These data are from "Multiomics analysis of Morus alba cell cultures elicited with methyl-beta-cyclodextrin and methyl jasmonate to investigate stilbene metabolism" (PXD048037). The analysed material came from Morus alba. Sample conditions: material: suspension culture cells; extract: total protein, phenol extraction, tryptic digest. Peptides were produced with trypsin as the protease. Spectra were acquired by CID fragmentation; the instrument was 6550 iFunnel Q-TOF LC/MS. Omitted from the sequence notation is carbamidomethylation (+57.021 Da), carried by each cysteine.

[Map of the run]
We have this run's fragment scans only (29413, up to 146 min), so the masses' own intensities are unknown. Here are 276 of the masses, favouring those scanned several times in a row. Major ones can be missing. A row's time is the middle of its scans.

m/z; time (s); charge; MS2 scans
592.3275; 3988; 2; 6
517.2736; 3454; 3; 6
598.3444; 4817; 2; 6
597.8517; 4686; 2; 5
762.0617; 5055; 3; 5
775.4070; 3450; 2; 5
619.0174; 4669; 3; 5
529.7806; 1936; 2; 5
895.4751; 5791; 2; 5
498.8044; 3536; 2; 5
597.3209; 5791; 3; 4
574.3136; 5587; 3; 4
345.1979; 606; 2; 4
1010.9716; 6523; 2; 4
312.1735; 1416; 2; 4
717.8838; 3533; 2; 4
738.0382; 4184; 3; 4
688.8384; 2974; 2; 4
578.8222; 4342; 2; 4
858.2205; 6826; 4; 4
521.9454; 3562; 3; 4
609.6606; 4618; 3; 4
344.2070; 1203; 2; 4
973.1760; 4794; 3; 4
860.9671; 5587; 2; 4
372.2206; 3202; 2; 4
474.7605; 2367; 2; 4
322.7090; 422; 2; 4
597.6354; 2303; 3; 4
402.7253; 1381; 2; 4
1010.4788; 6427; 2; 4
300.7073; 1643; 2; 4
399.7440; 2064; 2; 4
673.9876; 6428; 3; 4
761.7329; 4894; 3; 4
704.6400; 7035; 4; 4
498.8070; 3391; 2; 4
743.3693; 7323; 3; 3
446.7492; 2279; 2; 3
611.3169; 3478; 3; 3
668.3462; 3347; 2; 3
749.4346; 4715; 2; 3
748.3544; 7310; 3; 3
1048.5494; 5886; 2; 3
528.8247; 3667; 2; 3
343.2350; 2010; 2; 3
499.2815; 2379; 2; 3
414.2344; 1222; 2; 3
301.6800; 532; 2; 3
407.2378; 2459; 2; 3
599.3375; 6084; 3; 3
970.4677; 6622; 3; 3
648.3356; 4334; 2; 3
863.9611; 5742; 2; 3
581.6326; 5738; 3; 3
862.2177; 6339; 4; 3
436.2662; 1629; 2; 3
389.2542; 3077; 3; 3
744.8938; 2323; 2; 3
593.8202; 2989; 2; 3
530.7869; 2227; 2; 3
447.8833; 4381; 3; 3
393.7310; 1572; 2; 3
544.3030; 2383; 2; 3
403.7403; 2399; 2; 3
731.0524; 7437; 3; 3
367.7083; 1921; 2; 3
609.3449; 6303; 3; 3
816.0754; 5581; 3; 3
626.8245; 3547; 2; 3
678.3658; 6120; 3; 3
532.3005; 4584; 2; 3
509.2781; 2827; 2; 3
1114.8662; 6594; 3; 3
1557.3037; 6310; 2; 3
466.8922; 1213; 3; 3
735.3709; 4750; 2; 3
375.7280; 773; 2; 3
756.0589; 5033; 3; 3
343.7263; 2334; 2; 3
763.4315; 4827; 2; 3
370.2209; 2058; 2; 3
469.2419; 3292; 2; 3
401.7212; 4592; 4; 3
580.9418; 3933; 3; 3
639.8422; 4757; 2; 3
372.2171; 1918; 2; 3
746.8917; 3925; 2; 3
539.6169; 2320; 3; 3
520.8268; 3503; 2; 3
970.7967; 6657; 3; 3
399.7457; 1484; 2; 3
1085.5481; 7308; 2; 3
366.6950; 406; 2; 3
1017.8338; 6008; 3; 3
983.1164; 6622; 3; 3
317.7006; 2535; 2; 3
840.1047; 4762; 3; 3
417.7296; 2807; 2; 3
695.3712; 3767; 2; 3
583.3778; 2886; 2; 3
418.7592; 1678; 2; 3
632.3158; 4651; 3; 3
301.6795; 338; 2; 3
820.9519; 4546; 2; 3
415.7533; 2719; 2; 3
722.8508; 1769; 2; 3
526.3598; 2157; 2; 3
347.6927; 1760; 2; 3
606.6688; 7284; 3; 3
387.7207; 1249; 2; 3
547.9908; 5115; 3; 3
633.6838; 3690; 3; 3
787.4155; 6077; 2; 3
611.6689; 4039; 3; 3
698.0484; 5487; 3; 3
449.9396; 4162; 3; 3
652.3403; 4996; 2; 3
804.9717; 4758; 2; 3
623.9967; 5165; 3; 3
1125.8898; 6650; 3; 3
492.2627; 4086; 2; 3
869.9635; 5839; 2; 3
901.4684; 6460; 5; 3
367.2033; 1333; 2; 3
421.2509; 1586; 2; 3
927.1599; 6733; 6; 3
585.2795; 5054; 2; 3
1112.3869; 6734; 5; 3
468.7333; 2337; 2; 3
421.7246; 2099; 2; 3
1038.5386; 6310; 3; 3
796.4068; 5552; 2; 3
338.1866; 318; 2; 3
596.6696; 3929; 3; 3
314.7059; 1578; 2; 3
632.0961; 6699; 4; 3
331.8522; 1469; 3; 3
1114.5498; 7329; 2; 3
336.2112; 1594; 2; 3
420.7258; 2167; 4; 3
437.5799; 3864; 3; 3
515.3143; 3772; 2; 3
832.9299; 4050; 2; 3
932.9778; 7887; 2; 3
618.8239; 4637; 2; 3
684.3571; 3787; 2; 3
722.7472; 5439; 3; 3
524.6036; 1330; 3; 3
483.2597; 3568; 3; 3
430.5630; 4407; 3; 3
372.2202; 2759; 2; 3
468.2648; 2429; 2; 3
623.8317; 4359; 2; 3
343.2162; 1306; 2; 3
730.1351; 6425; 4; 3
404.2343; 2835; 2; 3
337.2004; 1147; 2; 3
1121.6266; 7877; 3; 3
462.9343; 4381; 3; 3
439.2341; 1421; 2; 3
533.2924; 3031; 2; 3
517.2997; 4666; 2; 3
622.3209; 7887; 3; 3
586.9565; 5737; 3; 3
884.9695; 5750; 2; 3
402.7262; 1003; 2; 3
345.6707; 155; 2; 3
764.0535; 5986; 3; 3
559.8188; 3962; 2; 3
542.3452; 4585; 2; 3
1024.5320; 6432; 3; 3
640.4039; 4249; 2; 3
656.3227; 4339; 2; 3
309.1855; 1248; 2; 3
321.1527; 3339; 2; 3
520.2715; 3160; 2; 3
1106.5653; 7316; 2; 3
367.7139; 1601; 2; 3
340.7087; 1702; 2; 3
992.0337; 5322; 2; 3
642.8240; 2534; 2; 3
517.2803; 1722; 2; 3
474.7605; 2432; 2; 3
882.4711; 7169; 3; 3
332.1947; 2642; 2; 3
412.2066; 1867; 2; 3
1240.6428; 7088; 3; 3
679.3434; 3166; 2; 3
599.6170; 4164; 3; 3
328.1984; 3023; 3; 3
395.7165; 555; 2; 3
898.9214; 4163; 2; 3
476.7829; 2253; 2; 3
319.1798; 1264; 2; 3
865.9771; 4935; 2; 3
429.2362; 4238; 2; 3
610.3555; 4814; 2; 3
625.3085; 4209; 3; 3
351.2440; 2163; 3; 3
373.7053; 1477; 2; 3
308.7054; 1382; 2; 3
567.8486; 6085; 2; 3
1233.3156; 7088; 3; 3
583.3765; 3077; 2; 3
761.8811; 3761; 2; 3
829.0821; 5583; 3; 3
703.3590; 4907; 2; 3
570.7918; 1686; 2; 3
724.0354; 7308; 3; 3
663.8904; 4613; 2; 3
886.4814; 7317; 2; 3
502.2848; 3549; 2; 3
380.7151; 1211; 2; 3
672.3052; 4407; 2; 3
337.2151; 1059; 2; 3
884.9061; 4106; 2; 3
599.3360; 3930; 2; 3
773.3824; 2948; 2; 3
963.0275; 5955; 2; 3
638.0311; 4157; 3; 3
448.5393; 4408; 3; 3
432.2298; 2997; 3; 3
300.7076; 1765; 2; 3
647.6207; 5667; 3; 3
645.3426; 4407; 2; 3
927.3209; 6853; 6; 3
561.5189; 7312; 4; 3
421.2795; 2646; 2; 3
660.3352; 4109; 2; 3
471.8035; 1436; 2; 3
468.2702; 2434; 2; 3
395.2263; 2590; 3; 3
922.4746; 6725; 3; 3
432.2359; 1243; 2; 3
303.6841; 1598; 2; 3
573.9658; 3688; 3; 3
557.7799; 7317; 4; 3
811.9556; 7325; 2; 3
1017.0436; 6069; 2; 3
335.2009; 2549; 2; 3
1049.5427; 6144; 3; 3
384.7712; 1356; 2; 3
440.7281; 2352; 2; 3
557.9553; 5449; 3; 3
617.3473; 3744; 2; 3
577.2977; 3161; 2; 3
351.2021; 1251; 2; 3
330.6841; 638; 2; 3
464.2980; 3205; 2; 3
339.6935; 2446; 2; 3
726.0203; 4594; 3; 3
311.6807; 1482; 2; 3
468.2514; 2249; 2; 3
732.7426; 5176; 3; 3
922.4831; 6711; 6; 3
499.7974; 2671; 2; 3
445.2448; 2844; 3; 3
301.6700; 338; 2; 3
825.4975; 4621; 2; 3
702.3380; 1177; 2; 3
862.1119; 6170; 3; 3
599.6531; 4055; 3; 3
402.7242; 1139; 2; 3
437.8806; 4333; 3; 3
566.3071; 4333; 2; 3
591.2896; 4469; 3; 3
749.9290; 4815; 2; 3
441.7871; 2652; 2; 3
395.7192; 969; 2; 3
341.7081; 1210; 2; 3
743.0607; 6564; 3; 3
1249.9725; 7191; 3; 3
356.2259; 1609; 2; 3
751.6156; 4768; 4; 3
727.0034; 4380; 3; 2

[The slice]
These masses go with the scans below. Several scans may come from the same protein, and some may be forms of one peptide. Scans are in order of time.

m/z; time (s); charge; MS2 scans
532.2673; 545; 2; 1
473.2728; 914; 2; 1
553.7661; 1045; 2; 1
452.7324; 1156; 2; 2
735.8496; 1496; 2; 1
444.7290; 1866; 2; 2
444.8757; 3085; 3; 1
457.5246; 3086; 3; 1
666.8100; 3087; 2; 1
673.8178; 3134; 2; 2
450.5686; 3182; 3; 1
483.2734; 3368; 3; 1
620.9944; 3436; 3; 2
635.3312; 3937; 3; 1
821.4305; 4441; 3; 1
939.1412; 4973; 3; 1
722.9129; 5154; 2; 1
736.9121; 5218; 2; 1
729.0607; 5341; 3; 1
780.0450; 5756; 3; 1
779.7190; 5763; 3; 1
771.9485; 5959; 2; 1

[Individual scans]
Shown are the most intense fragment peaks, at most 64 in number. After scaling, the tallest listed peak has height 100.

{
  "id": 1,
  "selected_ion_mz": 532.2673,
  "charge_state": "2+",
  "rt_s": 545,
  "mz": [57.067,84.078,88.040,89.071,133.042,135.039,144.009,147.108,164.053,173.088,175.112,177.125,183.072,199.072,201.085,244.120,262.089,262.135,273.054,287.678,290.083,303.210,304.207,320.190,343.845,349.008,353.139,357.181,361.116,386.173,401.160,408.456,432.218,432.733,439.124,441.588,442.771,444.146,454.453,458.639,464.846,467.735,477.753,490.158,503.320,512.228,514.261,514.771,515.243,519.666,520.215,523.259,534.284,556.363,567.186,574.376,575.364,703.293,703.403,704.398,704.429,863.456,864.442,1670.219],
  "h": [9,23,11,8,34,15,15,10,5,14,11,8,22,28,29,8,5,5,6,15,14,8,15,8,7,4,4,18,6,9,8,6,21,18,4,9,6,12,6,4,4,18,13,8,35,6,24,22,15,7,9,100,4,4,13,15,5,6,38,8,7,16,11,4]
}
Identified fragments: y2 +KR (303.21), y4 +SL (503.32), y5 +A (574.38), y6 +E (703.40), y7 +C (863.46), y7^2+ (432.22), y8^2+ +A (467.74), b2 +EA (201.09), b3 +C (361.12), b4 +E (490.16), y5-18 (556.36), b2-18 (183.07), a2 (173.09), parent-18^2+ (523.26), immonium C(cam) (133.04)
Plausible peptides:
* EACEASLKR [99%]
From: NADP-dependent oxidoreductase domain-containing protein (L484_022319, W9QJ44, Morus notabilis)

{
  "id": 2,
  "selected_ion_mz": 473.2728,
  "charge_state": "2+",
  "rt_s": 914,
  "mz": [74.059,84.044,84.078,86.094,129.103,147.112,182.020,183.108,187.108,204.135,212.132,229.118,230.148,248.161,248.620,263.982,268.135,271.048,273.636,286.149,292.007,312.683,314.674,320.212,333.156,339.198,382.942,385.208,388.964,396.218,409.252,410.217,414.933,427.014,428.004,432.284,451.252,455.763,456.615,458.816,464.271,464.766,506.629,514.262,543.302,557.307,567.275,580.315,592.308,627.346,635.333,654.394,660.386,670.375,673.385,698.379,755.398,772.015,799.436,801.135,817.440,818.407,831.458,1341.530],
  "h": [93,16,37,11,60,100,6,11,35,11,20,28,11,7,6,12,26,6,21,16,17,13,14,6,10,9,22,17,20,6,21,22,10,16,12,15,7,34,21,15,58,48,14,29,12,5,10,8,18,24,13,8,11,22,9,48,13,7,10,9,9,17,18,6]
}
Identified fragments: y1 +K (147.11), y2 +T (248.16), y4 +LA (432.28), y6 +VE (660.39), b2 +ER (286.15), b4 +VE (514.26), b5 +L (627.35), b6 +A (698.38), b7 +T (799.44), y1-18 (129.10), y2-18 (230.15), b2-18 (268.14), parent-18^2+ (464.27), parent-17^2+ (464.77), immonium T (74.06), immonium E-18 (84.04), immonium L/I (86.09)
Plausible peptides:
* ERVELATK [95%]
From: NADP-dependent oxidoreductase domain-containing protein (L484_022319, W9QJ44, Morus notabilis)

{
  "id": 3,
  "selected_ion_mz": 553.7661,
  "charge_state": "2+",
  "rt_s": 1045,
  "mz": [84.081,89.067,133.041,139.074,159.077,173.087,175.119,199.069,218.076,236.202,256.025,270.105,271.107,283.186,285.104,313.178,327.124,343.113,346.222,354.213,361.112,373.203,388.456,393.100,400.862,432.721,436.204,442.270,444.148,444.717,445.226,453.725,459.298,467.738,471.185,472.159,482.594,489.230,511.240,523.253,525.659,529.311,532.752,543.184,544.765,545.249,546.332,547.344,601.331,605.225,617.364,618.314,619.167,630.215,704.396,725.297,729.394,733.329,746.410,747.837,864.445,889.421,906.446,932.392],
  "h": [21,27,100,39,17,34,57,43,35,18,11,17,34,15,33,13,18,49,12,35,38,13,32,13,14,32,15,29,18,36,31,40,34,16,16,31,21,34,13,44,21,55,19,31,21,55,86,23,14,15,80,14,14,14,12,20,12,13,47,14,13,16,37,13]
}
Compared with scan 1, this peptide measures about 43.00 Da heavier. Shared peaks include scan 1's b3. Moved by the same mass, divided by the ion's charge: scan 1's y5 to 617.36, y6 to 746.41, y7 to 906.45, y7^2+ to 453.73.
Identified fragments: y1 +R (175.12), y2 +K[+43.0058] (346.22), y3 +L (459.30), y4 +S (546.33), y5 +A (617.36), y6 +E (746.41), y7 +C (906.45), y7^2+ (453.73), b3 +EAC (361.11), b8 (932.39), y3-17 (442.27), y4-17 (529.31), y6-17 (729.39), y7-17 (889.42), y7-18^2+ (444.72), b3-18 (343.11), b4-18 (472.16), b5-18 (543.18), b6-18 (630.22), parent-18^2+ (544.77), parent-17^2+ (545.25), internal AS (159.08), immonium C(cam) (133.04)
Plausible peptides:
* EACEASLK[+43.0058]R [90%]
From: NADP-dependent oxidoreductase domain-containing protein (L484_022319, W9QJ44, Morus notabilis)

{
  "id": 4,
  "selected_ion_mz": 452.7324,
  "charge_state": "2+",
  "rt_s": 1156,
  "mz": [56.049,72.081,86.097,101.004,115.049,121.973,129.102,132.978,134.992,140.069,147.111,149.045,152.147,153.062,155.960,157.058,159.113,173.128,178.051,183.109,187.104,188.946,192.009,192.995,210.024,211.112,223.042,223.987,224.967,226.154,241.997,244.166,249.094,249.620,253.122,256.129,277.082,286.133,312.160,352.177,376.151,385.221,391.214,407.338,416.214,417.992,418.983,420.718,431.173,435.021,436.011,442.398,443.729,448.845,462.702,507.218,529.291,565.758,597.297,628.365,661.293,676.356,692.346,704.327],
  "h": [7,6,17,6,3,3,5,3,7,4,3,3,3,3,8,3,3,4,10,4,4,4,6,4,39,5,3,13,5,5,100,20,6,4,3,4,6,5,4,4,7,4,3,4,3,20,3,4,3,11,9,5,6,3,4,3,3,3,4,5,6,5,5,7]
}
Identified fragments: y1 +K (147.11), y2 +P (244.17), y4 +GD (416.21), y5 +I (529.29), y6 +V (628.37), b2 +M[+15.9949]E (277.08), b3 +V (376.15), b6 +IGD (661.29), y1-18 (129.10), y2-18 (226.15), a2 (249.09), parent-18^2+ (443.73), immonium V (72.08), immonium L/I (86.10)
Plausible peptides:
* M[+15.9949]EVIGDPK [90%]
From: NADP-dependent oxidoreductase domain-containing protein (L484_022319, W9QJ44, Morus notabilis)

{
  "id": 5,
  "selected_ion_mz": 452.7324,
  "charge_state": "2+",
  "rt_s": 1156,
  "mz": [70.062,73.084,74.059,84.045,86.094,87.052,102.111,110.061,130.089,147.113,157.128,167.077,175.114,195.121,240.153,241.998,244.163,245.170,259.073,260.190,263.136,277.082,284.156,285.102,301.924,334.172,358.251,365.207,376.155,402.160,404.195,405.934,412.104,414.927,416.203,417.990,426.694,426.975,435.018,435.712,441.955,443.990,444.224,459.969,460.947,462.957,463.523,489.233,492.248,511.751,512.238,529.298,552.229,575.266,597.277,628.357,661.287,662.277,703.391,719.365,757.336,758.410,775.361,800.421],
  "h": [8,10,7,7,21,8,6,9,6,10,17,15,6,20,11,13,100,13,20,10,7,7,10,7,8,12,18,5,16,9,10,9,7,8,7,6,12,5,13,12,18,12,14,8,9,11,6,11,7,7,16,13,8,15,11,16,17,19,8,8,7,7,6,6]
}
The same precursor as scan 4 and at about the same time. The peaks in common include scan 4's b2, b3, b6, y1, y2, y5 and y6.
Identified fragments: y1 +K (147.11), y2 +P (244.16), y5 +IGD (529.30), y6 +V (628.36), b2 +M[+15.9949]E (277.08), b3 +V (376.16), b4 +I (489.23), b6 +GD (661.29), y1-17 (130.09), b2-18 (259.07), immonium E-18 (84.05), immonium L/I (86.09)
Plausible peptides:
* M[+15.9949]EVIGDPK [90%]
From: NADP-dependent oxidoreductase domain-containing protein (L484_022319, W9QJ44, Morus notabilis)

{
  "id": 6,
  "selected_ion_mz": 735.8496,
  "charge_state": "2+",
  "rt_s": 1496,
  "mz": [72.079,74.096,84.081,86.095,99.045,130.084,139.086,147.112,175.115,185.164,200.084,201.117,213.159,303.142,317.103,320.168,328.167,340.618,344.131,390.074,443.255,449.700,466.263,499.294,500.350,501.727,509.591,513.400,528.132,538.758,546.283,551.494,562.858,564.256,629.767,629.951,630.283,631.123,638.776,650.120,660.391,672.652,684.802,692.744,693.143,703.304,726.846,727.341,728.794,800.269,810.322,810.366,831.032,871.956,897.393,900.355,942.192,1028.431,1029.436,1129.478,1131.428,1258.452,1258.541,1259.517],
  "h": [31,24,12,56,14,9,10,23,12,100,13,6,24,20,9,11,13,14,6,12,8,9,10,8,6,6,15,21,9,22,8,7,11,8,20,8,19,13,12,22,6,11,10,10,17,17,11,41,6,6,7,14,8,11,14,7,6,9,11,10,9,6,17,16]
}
Identified fragments: y1 +K (147.11), y6 (810.37), y7 +S (897.39), y8 +M (1028.43), y9 +T (1129.48), y10 +E (1258.54), y10^2+ (629.77), b2 +LV (213.16), b4 +ET (443.26), y1-17 (130.08), a2 (185.16), parent-18^2+ (726.85), parent-17^2+ (727.34), internal YR (320.17), immonium V (72.08), immonium K-17 (84.08), immonium L/I (86.10), y8 M+1 (1029.44)
Plausible peptides:
* LVETMSNDDYRK [99%]
From: NADP-dependent oxidoreductase domain-containing protein (L484_022319, W9QJ44, Morus notabilis)

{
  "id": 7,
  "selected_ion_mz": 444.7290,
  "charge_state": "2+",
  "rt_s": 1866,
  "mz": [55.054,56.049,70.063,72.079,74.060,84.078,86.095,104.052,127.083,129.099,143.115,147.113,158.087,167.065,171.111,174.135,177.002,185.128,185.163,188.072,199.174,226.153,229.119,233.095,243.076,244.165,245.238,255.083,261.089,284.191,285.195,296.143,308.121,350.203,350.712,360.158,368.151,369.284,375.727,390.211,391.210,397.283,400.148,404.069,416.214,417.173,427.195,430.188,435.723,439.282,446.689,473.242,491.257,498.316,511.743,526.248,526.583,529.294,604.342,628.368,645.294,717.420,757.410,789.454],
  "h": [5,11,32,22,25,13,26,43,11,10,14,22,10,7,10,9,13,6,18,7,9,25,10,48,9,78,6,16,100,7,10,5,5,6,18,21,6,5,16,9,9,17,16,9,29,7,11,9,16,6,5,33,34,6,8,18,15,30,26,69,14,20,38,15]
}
Against scan 4, this peptide measures about 16.01 Da lighter. The peaks in common include scan 4's y1, y2, y4, y5 and y6. Moved by the same mass: that scan's b6 to 645.29.
Identified fragments: y1 +K (147.11), y2 +P (244.17), y4 +GD (416.21), y5 +I (529.29), y6 +V (628.37), y7 +E (757.41), b2 +ME (261.09), b3 +V (360.16), b4 +I (473.24), b6 +GD (645.29), y2-18 (226.15), b2-18 (243.08), a2 (233.10), parent-18^2+ (435.72), internal EV (229.12), immonium P (70.06), immonium V (72.08), immonium L/I (86.10), immonium M (104.05)
Plausible peptides:
* MEVIGDPK [99%]
From: NADP-dependent oxidoreductase domain-containing protein (L484_022319, W9QJ44, Morus notabilis)
Probable second peptide in the scan: VAIITGASR (2+), giving b2 (171.11), y4 (390.21), b4 (397.28), y5 (491.26), y6 (604.34), y7 (717.42)

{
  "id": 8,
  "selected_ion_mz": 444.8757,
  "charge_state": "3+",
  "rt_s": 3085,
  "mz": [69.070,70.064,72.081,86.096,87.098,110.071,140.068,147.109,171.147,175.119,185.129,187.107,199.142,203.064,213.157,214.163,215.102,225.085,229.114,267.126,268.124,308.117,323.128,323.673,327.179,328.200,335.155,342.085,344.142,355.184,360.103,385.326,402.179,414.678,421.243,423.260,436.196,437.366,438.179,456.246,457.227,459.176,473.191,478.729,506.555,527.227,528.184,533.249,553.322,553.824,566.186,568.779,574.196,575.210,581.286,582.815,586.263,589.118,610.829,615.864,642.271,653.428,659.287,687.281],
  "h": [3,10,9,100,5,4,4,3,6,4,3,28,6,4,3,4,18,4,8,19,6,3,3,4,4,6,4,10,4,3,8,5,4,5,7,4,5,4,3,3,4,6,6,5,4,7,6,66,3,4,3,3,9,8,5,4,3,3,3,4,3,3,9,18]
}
Identified fragments: y1 +R (175.12), y2 +C (335.16), y3 +T (436.20), y4 +P (533.25), y4^2+ (267.13), y5^2+ +I (323.67), b2 +DV (215.10), b3 +E (344.14), b4 +D (459.18), b5 +D (574.20), b6 +I (687.28), a2 (187.11), a6 (659.29), internal EDD (360.10), internal DDII (457.23), immonium P (70.06), immonium V (72.08), immonium L/I (86.10), immonium L/I M+1 (87.10)
Plausible peptides:
* DVEDDIIPTCR [99%]
From: NADP-dependent oxidoreductase domain-containing protein (L484_022319, W9QJ44, Morus notabilis)

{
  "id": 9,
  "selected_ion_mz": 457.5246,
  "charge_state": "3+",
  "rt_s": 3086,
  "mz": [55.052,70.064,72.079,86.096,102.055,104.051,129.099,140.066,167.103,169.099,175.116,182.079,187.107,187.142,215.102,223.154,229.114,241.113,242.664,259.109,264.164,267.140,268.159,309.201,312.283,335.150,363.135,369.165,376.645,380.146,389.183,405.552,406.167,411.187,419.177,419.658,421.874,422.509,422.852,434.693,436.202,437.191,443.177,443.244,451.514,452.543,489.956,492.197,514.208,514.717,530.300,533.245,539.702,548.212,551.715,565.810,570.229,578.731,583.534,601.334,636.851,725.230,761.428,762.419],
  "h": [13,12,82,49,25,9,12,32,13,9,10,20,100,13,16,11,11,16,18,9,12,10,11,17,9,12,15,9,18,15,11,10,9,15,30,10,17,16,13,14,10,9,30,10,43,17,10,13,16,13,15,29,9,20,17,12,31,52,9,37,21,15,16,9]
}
Compared with scan 8, this peptide measures about 37.95 Da heavier. Recurring here: that scan's b2, y1, y2, y3 and y4. Shifted by that mass: that scan's b6 to 725.23.
Identified fragments: y1 +R (175.12), y2 +C (335.15), y3 +T (436.20), y4 +P (533.25), y8^2+ (514.21), y9^2+ +E (578.73), b2 +DV (215.10), b6 (725.23), y3-17 (419.18), y9-17^2+ (570.23), a2 (187.11), parent-18^3+ (451.51), immonium P (70.06), immonium V (72.08), immonium L/I (86.10), immonium E (102.06)
Plausible peptides:
* DVEDDIIPTCR with a calcium ion in place of two protons (+37.947 Da); the site is not settled [90%]
From: NADP-dependent oxidoreductase domain-containing protein (L484_022319, W9QJ44, Morus notabilis)

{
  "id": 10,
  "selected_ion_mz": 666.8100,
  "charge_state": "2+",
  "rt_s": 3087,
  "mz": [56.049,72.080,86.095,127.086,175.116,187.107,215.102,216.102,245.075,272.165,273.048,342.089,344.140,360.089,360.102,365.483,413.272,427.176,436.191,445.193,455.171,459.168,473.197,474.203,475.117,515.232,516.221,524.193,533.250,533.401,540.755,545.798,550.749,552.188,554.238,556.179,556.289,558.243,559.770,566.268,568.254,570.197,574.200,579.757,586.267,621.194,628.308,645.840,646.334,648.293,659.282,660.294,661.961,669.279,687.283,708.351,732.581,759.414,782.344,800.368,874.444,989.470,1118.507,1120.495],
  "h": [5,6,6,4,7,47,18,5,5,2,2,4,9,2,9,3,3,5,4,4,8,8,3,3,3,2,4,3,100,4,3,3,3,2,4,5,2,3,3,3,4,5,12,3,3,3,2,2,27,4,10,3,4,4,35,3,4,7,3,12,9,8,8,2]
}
Same neutral mass as scan 8, in a different charge state and at about the same time. The peaks in common include scan 8's b2, b3, b4, b5, b6, y1, y3 and y4.
Identified fragments: y1 +R (175.12), y3 +TC (436.19), y4 +P (533.25), y5 +I (646.33), y6 +I (759.41), y7 +D (874.44), y8 +D (989.47), y9 +E (1118.51), y9^2+ (559.77), b2 +DV (215.10), b3 +E (344.14), b4 +D (459.17), b5 +D (574.20), b6 +I (687.28), b7 +I (800.37), y4-18 (515.23), y4-17 (516.22), y9-18^2+ (550.75), b5-18 (556.18), b6-18 (669.28), b7-18 (782.34), a2 (187.11), a6 (659.28), internal ED (245.08), internal EDD (360.10), immonium V (72.08), immonium L/I (86.10)
Plausible peptides:
* DVEDDIIPTCR [99%]
From: NADP-dependent oxidoreductase domain-containing protein (L484_022319, W9QJ44, Morus notabilis)

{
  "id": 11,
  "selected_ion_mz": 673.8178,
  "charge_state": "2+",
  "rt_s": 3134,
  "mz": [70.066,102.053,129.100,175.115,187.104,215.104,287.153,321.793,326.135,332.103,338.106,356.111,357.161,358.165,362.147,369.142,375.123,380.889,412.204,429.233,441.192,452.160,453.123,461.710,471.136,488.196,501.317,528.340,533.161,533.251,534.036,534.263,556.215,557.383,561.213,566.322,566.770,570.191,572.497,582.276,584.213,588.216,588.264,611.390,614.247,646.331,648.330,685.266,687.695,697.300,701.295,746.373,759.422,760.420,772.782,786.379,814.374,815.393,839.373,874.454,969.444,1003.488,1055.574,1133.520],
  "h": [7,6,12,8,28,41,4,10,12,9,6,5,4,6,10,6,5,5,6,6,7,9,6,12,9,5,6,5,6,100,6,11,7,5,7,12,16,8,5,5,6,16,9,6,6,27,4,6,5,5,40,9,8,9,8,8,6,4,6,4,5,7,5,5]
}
Identified fragments: y4 (533.25), y5 +I (646.33), y6 +I (759.42), y7 +D (874.45), y8 +E (1003.49), y9^2+ +E (566.77), b2 +DV (215.10), b5 +EED (588.22), b6 +I (701.30), b7 +I (814.37), b3-18 (326.14), immonium P (70.07)
Plausible peptides:
* DVEEDIIPTCR [60%]
* DVEDEIIPTCR [15%]
* DVED[+14.0157]DIIPTCR [10%]
From: NADP-dependent oxidoreductase domain-containing protein (L484_016650, W9RXE3, Morus notabilis), if the peptide is right

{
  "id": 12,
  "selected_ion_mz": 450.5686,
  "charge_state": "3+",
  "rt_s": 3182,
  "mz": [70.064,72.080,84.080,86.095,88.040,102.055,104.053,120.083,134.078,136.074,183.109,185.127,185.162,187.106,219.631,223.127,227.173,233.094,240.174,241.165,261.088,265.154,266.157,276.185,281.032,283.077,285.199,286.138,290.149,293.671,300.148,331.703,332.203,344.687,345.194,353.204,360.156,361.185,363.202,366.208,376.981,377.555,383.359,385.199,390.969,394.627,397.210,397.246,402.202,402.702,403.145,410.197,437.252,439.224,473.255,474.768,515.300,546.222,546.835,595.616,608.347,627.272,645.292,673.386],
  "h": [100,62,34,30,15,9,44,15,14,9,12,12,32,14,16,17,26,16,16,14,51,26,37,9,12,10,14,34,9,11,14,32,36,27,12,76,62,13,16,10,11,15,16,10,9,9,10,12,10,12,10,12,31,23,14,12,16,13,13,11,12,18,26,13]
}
Compared with scan 7, this peptide measures about 461.24 Da heavier. Shared peaks include that scan's b2, b3 and b6. Shifted by that mass: scan 7's y1 to 608.35 (y4 here).
Identified fragments: y3 +YVR (437.25), y4 +K[+43.0058] (608.35), y5^2+ +P (353.20), y7^2+ +GD (439.22), b2 +ME (261.09), b3 +V (360.16), b6 +IGD (645.29), y5-17^2+ (344.69), y6-17^2+ (402.20), b6-18 (627.27), a2 (233.09), internal IGD (286.14), immonium P (70.06), immonium V (72.08), immonium L/I (86.10), immonium D (88.04), immonium E (102.06), immonium M (104.05), immonium Y (136.07)
Plausible peptides:
* MEVIGDPK[+43.0058]YVR [90%]
From: NADP-dependent oxidoreductase domain-containing protein (L484_022319, W9QJ44, Morus notabilis)

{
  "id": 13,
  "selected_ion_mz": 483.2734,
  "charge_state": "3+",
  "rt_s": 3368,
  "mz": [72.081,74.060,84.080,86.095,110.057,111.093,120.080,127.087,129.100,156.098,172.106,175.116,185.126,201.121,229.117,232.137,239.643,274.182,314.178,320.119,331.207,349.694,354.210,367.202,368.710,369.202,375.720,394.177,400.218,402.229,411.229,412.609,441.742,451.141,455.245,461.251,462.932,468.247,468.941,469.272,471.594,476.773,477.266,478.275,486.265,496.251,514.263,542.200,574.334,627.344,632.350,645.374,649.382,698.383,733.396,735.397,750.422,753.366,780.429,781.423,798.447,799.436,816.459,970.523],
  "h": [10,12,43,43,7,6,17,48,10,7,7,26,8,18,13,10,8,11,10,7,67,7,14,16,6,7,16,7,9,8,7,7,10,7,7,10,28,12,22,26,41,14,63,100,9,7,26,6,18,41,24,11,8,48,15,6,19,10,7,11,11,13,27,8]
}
Against scan 2, this peptide measures about 502.27 Da heavier. Shared peaks include scan 2's b4, b5, b6 and b7. Moved by the same mass: scan 2's y1 to 649.38 (y5 here), y2 to 750.42 (y6 here).
Identified fragments: y1 +R (175.12), y2 +V (274.18), y3 +G (331.21), y4 +F (478.28), y4^2+ (239.64), y5 +K[+43.0058] (649.38), y6 +T (750.42), y6^2+ (375.72), y7^2+ +A (411.23), b4 (514.26), b5 +L (627.34), b5^2+ (314.18), b6 +A (698.38), b6^2+ (349.69), b7 +T (799.44), b7^2+ (400.22), b8 +K[+43.0058] (970.52), y4-17 (461.25), y5-17 (632.35), y6-17 (733.40), y7-18^2+ (402.23), b3-18 (367.20), b4-18 (496.25), b7-18 (781.42), b8-18^2+ (476.77), a4 (486.27), parent-18^3+ (477.27), internal LA (185.13), internal VE-28 (201.12), internal VE (229.12), immonium V (72.08), immonium T (74.06), immonium L/I (86.10), immonium F (120.08)
Plausible peptides:
* ERVELATK[+43.0058]FGVR [90%]
From: NADP-dependent oxidoreductase domain-containing protein (L484_022319, W9QJ44, Morus notabilis)

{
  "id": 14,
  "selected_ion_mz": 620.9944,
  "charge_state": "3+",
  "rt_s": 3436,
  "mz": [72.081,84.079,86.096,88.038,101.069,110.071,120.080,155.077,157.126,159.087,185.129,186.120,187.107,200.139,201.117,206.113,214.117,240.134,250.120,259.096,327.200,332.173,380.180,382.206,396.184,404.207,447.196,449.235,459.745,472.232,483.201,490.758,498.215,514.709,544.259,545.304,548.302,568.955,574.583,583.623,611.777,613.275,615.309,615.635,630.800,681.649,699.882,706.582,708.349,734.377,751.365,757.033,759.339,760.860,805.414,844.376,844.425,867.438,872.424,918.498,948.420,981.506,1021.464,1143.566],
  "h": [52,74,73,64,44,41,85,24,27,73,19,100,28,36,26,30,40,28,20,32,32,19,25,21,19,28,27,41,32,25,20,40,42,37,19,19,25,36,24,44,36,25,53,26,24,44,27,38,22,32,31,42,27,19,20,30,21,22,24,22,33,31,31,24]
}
Identified fragments: y3 +HHR (449.24), y4 +V (548.30), y5 +W (734.38), y6 +A (805.41), y7 +L (918.50), y7^2+ (459.75), b2 +KG (186.12), b4 +CT (447.20), b5 +P (544.26), b7 +SQ (759.34), b7^2+ (380.18), b8 +L (872.42), b9^2+ +A (472.23), b6-18 (613.28), a8 (844.43), parent-17^3+ (615.31), immonium V (72.08), immonium K-17 (84.08), immonium L/I (86.10), immonium Q (101.07), immonium H (110.07), immonium W (159.09)
Plausible peptides:
* KGCTPSQLALAWVHHR [99%]
From: NADP-dependent oxidoreductase domain-containing protein (L484_022319, W9QJ44, Morus notabilis)

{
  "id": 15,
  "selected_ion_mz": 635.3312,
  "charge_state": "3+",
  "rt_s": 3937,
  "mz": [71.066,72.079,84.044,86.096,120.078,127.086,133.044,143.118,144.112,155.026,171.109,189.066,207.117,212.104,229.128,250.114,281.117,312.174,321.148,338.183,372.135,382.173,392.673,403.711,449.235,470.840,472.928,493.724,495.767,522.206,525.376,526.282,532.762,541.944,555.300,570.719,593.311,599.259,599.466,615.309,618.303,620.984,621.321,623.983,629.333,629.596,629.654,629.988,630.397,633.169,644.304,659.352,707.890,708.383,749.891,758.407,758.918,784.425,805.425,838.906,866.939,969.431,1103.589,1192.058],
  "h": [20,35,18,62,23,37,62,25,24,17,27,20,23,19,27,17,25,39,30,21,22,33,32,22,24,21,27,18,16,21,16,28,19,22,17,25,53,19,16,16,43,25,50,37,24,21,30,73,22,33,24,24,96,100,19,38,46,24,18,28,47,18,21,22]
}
Compared with scan 14, the neutral mass is about 43.01 Da heavier. Recurring here: that scan's y3 and y6. Shifted by that mass: that scan's b2 to 229.13.
Identified fragments: y2 +HR (312.17), y3 +H (449.24), y6 +AWV (805.43), y11^2+ (659.35), y12^2+ +P (707.89), y13^2+ +T (758.41), y15^2+ +GC (866.94), b2 +K[+43.0058]G (229.13), y13-17^2+ (749.89), b2-17 (212.10), b3-17 (372.14), b7-18^2+ (392.67), b9-17 (969.43), a1 (144.11), parent-18^3+ (629.33), parent-17^3+ (629.65), immonium V (72.08), immonium Q-17 (84.04), immonium L/I (86.10), immonium C(cam) (133.04)
Plausible peptides:
* K[+43.0058]GCTPSQLALAWVHHR [90%]
From: NADP-dependent oxidoreductase domain-containing protein (L484_022319, W9QJ44, Morus notabilis)

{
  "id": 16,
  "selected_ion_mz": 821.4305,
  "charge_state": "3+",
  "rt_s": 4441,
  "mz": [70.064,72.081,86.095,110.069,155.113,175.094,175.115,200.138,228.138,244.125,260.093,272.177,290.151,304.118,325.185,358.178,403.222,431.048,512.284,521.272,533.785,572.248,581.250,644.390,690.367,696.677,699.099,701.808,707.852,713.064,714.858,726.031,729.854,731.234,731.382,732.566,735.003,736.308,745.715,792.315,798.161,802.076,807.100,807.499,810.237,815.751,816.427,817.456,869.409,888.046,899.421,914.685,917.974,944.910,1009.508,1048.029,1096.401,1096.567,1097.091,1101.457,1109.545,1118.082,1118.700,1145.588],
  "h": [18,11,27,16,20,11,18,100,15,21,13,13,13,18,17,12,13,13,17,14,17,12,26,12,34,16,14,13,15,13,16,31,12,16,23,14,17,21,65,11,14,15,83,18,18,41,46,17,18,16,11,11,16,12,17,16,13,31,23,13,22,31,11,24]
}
Identified fragments: none made
Plausible peptides: no confident match

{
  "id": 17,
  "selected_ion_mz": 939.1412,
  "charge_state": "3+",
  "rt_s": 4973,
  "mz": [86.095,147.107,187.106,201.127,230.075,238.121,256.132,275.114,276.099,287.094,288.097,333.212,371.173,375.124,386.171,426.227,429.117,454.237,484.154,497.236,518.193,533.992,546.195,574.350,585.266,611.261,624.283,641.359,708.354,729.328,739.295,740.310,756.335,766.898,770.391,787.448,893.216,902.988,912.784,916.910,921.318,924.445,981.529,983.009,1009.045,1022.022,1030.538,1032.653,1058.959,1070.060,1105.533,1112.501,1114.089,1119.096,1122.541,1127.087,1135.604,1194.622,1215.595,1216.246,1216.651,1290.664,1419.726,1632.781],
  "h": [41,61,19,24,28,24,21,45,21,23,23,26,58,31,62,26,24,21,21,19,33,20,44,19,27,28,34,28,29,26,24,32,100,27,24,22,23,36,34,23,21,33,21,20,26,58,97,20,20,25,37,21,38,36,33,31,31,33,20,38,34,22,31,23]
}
Identified fragments: y3 +SVK (333.21), y6 +GAL (574.35), y12 (1290.66), y13 +E (1419.73), y14^2+ +I (766.90), y16^2+ +TK[+43.0058] (902.99), y19^2+ +PGT (1030.54), y21^2+ +PI (1135.60), b3 +GND (287.09), b4 +V (386.17), b5 +C (546.20), b7 +PI (756.34), b11 (1112.50), y19-17^2+ (1022.02), y21-17^2+ (1127.09), b7-17 (739.30), internal CPI (371.17), internal PGTTK[+43.0058]I (641.36), immonium L/I (86.10)
Plausible peptides:
* GNDVCPIPGTTK[+43.0058]IENFNQNVGALSVK [40%]
From: NADP-dependent oxidoreductase domain-containing protein (L484_022319, W9QJ44, Morus notabilis), if the peptide is right

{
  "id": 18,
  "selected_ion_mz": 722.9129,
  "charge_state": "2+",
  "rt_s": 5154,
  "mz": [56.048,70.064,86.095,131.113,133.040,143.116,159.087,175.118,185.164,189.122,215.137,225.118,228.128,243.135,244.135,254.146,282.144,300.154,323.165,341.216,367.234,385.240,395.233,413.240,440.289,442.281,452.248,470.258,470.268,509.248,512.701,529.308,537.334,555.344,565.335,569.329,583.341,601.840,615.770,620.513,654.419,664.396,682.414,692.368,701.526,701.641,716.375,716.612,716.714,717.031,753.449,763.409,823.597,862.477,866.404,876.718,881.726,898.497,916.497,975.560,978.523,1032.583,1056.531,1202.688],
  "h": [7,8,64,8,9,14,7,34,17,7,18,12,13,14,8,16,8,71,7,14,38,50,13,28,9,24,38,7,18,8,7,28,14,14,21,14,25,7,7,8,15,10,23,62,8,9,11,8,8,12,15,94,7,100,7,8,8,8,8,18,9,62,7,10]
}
Identified fragments: y1 +R (175.12), y4 +PLG (442.28), y5 +S (529.31), y6 +Y (692.37), y7 +A (763.41), y8 +V (862.48), y9 +I (975.56), y10 +G (1032.58), y12 +GI (1202.69), y12^2+ (601.84), b2 +EL (243.14), b3 +G (300.15), b4 +I (413.24), b5 +G (470.26), b6 +I (583.34), b7 +V (682.41), b8 +A (753.45), b9 +Y (916.50), b3-18 (282.14), b4-18 (395.23), b5-18 (452.25), b6-18 (565.34), b7-18 (664.40), b9-18 (898.50), a2 (215.14), a7 (654.42), internal LGIG (341.22), immonium P (70.06), immonium L/I (86.10)
Plausible peptides:
* ELGIGIVAYSPLGR [99%]
From: NADP-dependent oxidoreductase domain-containing protein (L484_022319, W9QJ44, Morus notabilis)

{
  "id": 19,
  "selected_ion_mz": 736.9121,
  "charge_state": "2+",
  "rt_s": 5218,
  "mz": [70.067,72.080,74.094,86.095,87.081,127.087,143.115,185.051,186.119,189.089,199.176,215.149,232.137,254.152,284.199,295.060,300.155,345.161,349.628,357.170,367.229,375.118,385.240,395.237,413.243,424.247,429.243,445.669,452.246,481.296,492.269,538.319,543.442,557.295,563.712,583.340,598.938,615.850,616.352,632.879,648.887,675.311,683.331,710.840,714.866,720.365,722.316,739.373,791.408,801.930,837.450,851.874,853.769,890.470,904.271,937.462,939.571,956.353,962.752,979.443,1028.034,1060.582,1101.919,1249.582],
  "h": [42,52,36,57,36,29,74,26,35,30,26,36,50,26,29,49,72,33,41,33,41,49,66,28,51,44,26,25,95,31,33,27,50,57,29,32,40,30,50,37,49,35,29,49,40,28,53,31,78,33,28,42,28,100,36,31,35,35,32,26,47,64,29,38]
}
Against scan 18, the neutral mass is about 28.00 Da heavier. Recurring here: that scan's b3, b4 and b6. Shifted by that mass: that scan's y5 to 557.30, y6 to 720.37, y7 to 791.41, y8 to 890.47, y10 to 1060.58.
Identified fragments: y2 +GR (232.14), y5 +S[+27.9949]PL (557.30), y6 +Y (720.37), y7 +A (791.41), y8 +V (890.47), y10 +GI (1060.58), y12^2+ +GI (615.85), b3 +ELG (300.16), b4 +I (413.24), b6 +GI (583.34), b5-18 (452.25), internal LGI (284.20), immonium P (70.07), immonium V (72.08), immonium L/I (86.10)
Plausible peptides:
* ELGIGIVAYS[+27.9949]PLGR [85%]
From: NADP-dependent oxidoreductase domain-containing protein (L484_022319, W9QJ44, Morus notabilis)

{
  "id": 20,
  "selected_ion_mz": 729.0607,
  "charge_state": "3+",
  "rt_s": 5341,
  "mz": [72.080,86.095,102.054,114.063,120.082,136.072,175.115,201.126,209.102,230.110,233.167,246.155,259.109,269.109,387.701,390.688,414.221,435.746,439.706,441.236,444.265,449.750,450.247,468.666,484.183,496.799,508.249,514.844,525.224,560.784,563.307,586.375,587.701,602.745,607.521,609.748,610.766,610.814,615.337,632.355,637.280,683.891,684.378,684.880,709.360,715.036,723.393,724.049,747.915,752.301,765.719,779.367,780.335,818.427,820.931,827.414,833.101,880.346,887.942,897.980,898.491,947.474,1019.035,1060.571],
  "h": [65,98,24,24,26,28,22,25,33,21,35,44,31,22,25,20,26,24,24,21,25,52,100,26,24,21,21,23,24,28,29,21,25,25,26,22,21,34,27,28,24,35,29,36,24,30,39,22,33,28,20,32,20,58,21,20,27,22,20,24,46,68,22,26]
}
Identified fragments: y2 +AR (246.16), y5 +SLW (632.36), y6 +W (818.43), y7 +E (947.47), y8 +L (1060.57), b2 +AH (209.10), b9 (898.49), b9^2+ (449.75), b11^2+ +VQ (563.31), b13^2+ +LE (684.38), b15^2+ +WS (820.93), y5-17 (615.34), parent-17^3+ (723.39), immonium V (72.08), immonium L/I (86.10), immonium E (102.05), b13^2+ M+1 (684.88)
Plausible peptides:
* AHAVHPITAVQLEWSLWAR [90%]
From: NADP-dependent oxidoreductase domain-containing protein (L484_022319, W9QJ44, Morus notabilis)

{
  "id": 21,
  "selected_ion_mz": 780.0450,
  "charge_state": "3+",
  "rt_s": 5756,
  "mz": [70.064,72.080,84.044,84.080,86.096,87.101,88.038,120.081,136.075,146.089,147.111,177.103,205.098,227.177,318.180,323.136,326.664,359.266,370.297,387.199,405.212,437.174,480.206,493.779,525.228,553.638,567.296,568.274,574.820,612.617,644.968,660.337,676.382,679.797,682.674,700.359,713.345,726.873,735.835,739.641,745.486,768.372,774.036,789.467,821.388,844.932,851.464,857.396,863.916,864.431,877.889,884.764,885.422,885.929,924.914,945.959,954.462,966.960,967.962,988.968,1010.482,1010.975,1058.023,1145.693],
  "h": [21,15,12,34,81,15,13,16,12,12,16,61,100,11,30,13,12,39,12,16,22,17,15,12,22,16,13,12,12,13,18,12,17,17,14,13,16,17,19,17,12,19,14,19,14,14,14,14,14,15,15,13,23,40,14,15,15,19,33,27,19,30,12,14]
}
Identified fragments: none made
Plausible peptides: not identified

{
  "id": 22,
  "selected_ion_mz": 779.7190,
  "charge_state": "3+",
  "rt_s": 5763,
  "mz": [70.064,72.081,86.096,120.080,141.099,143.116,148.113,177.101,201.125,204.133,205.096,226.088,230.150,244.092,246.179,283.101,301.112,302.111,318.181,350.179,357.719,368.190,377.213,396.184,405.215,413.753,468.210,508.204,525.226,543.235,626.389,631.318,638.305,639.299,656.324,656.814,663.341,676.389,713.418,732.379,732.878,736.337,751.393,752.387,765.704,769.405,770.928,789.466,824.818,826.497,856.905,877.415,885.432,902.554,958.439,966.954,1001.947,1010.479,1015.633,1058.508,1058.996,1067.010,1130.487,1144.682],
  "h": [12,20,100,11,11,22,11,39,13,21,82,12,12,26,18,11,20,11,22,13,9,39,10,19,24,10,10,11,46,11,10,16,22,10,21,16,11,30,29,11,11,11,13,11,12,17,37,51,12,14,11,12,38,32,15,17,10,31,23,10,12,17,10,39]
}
Identified fragments: none made
Plausible peptides: unassigned

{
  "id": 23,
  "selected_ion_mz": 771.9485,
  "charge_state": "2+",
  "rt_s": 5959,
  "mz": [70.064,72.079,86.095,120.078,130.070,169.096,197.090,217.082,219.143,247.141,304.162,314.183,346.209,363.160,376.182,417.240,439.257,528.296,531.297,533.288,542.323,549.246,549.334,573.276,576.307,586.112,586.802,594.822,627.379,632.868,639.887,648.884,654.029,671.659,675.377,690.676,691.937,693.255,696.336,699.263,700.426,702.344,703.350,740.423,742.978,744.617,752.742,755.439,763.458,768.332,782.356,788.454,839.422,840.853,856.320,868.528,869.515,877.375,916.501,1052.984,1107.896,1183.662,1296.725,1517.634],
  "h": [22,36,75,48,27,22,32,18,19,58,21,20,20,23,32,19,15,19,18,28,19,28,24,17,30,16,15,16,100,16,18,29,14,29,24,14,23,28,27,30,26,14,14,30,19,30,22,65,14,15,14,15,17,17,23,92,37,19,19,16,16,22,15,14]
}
Identified fragments: y2 +ER (304.16), y3 +I (417.24), y5 +PL (627.38), y6 +Q (755.44), y7 +L (868.53), y10 +DTV (1183.66), y11^2+ +I (648.88), b2 +VF (247.14), b5 +IDT (576.31), b6 +V (675.38), b7 +L (788.45), b8 +Q (916.50), y11-18^2+ (639.89), internal DT (217.08), immonium P (70.06), immonium V (72.08), immonium L/I (86.10), immonium F (120.08)
Plausible peptides:
* VFIDTVLQPLIER [99%]
From: Dihydroorotase, mitochondrial (L484_010336, W9QNF3, Morus notabilis)

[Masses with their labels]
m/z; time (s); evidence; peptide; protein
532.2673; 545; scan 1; EACEASLKR; NADP-dependent oxidoreductase domain-containing protein (W9QJ44)
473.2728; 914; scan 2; ERVELATK; NADP-dependent oxidoreductase domain-containing protein (W9QJ44)
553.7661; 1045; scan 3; EACEASLK[+43.0058]R; NADP-dependent oxidoreductase domain-containing protein (W9QJ44)
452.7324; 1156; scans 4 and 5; M[+15.9949]EVIGDPK; NADP-dependent oxidoreductase domain-containing protein (W9QJ44)
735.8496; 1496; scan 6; LVETMSNDDYRK; NADP-dependent oxidoreductase domain-containing protein (W9QJ44)
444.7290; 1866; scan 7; MEVIGDPK; NADP-dependent oxidoreductase domain-containing protein (W9QJ44)
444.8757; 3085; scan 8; DVEDDIIPTCR; NADP-dependent oxidoreductase domain-containing protein (W9QJ44)
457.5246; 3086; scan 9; DVEDDIIPTCR and a calcium ion in place of two protons (+37.947 Da), position not fixed by the fragments; NADP-dependent oxidoreductase domain-containing protein (W9QJ44)
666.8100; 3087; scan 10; DVEDDIIPTCR; NADP-dependent oxidoreductase domain-containing protein (W9QJ44)
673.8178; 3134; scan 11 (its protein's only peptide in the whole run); DVEEDIIPTCR (uncertain); NADP-dependent oxidoreductase domain-containing protein (W9RXE3), if the peptide is right (rests on one peptide)
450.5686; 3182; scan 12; MEVIGDPK[+43.0058]YVR; NADP-dependent oxidoreductase domain-containing protein (W9QJ44)
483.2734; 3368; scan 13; ERVELATK[+43.0058]FGVR; NADP-dependent oxidoreductase domain-containing protein (W9QJ44)
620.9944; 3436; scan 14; KGCTPSQLALAWVHHR; NADP-dependent oxidoreductase domain-containing protein (W9QJ44)
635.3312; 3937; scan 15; K[+43.0058]GCTPSQLALAWVHHR; NADP-dependent oxidoreductase domain-containing protein (W9QJ44)
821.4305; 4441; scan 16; unassigned; -
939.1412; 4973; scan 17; GNDVCPIPGTTK[+43.0058]IENFNQNVGALSVK (only a guess); NADP-dependent oxidoreductase domain-containing protein (W9QJ44), if the peptide is right
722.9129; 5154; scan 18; ELGIGIVAYSPLGR; NADP-dependent oxidoreductase domain-containing protein (W9QJ44)
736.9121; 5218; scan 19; ELGIGIVAYS[+27.9949]PLGR; NADP-dependent oxidoreductase domain-containing protein (W9QJ44)
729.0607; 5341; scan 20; AHAVHPITAVQLEWSLWAR; NADP-dependent oxidoreductase domain-containing protein (W9QJ44)
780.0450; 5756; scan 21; unassigned; -
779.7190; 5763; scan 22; unassigned; -
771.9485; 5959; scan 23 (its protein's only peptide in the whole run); VFIDTVLQPLIER; Dihydroorotase, mitochondrial (W9QNF3) (rests on one peptide)

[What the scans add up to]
- Scans 1, 2, 3, 4, 5, 6, 7, 8, 9, 10, 12, 13, 14, 15, 18, 19 and 20: 10 peptides of NADP-dependent oxidoreductase domain-containing protein (L484_022319, W9QJ44, Morus notabilis). These scans cover residues 82-93, 100-119, 171-214, 223-234 and 261-276 of its 344 residues. Scan 17 may belong here too.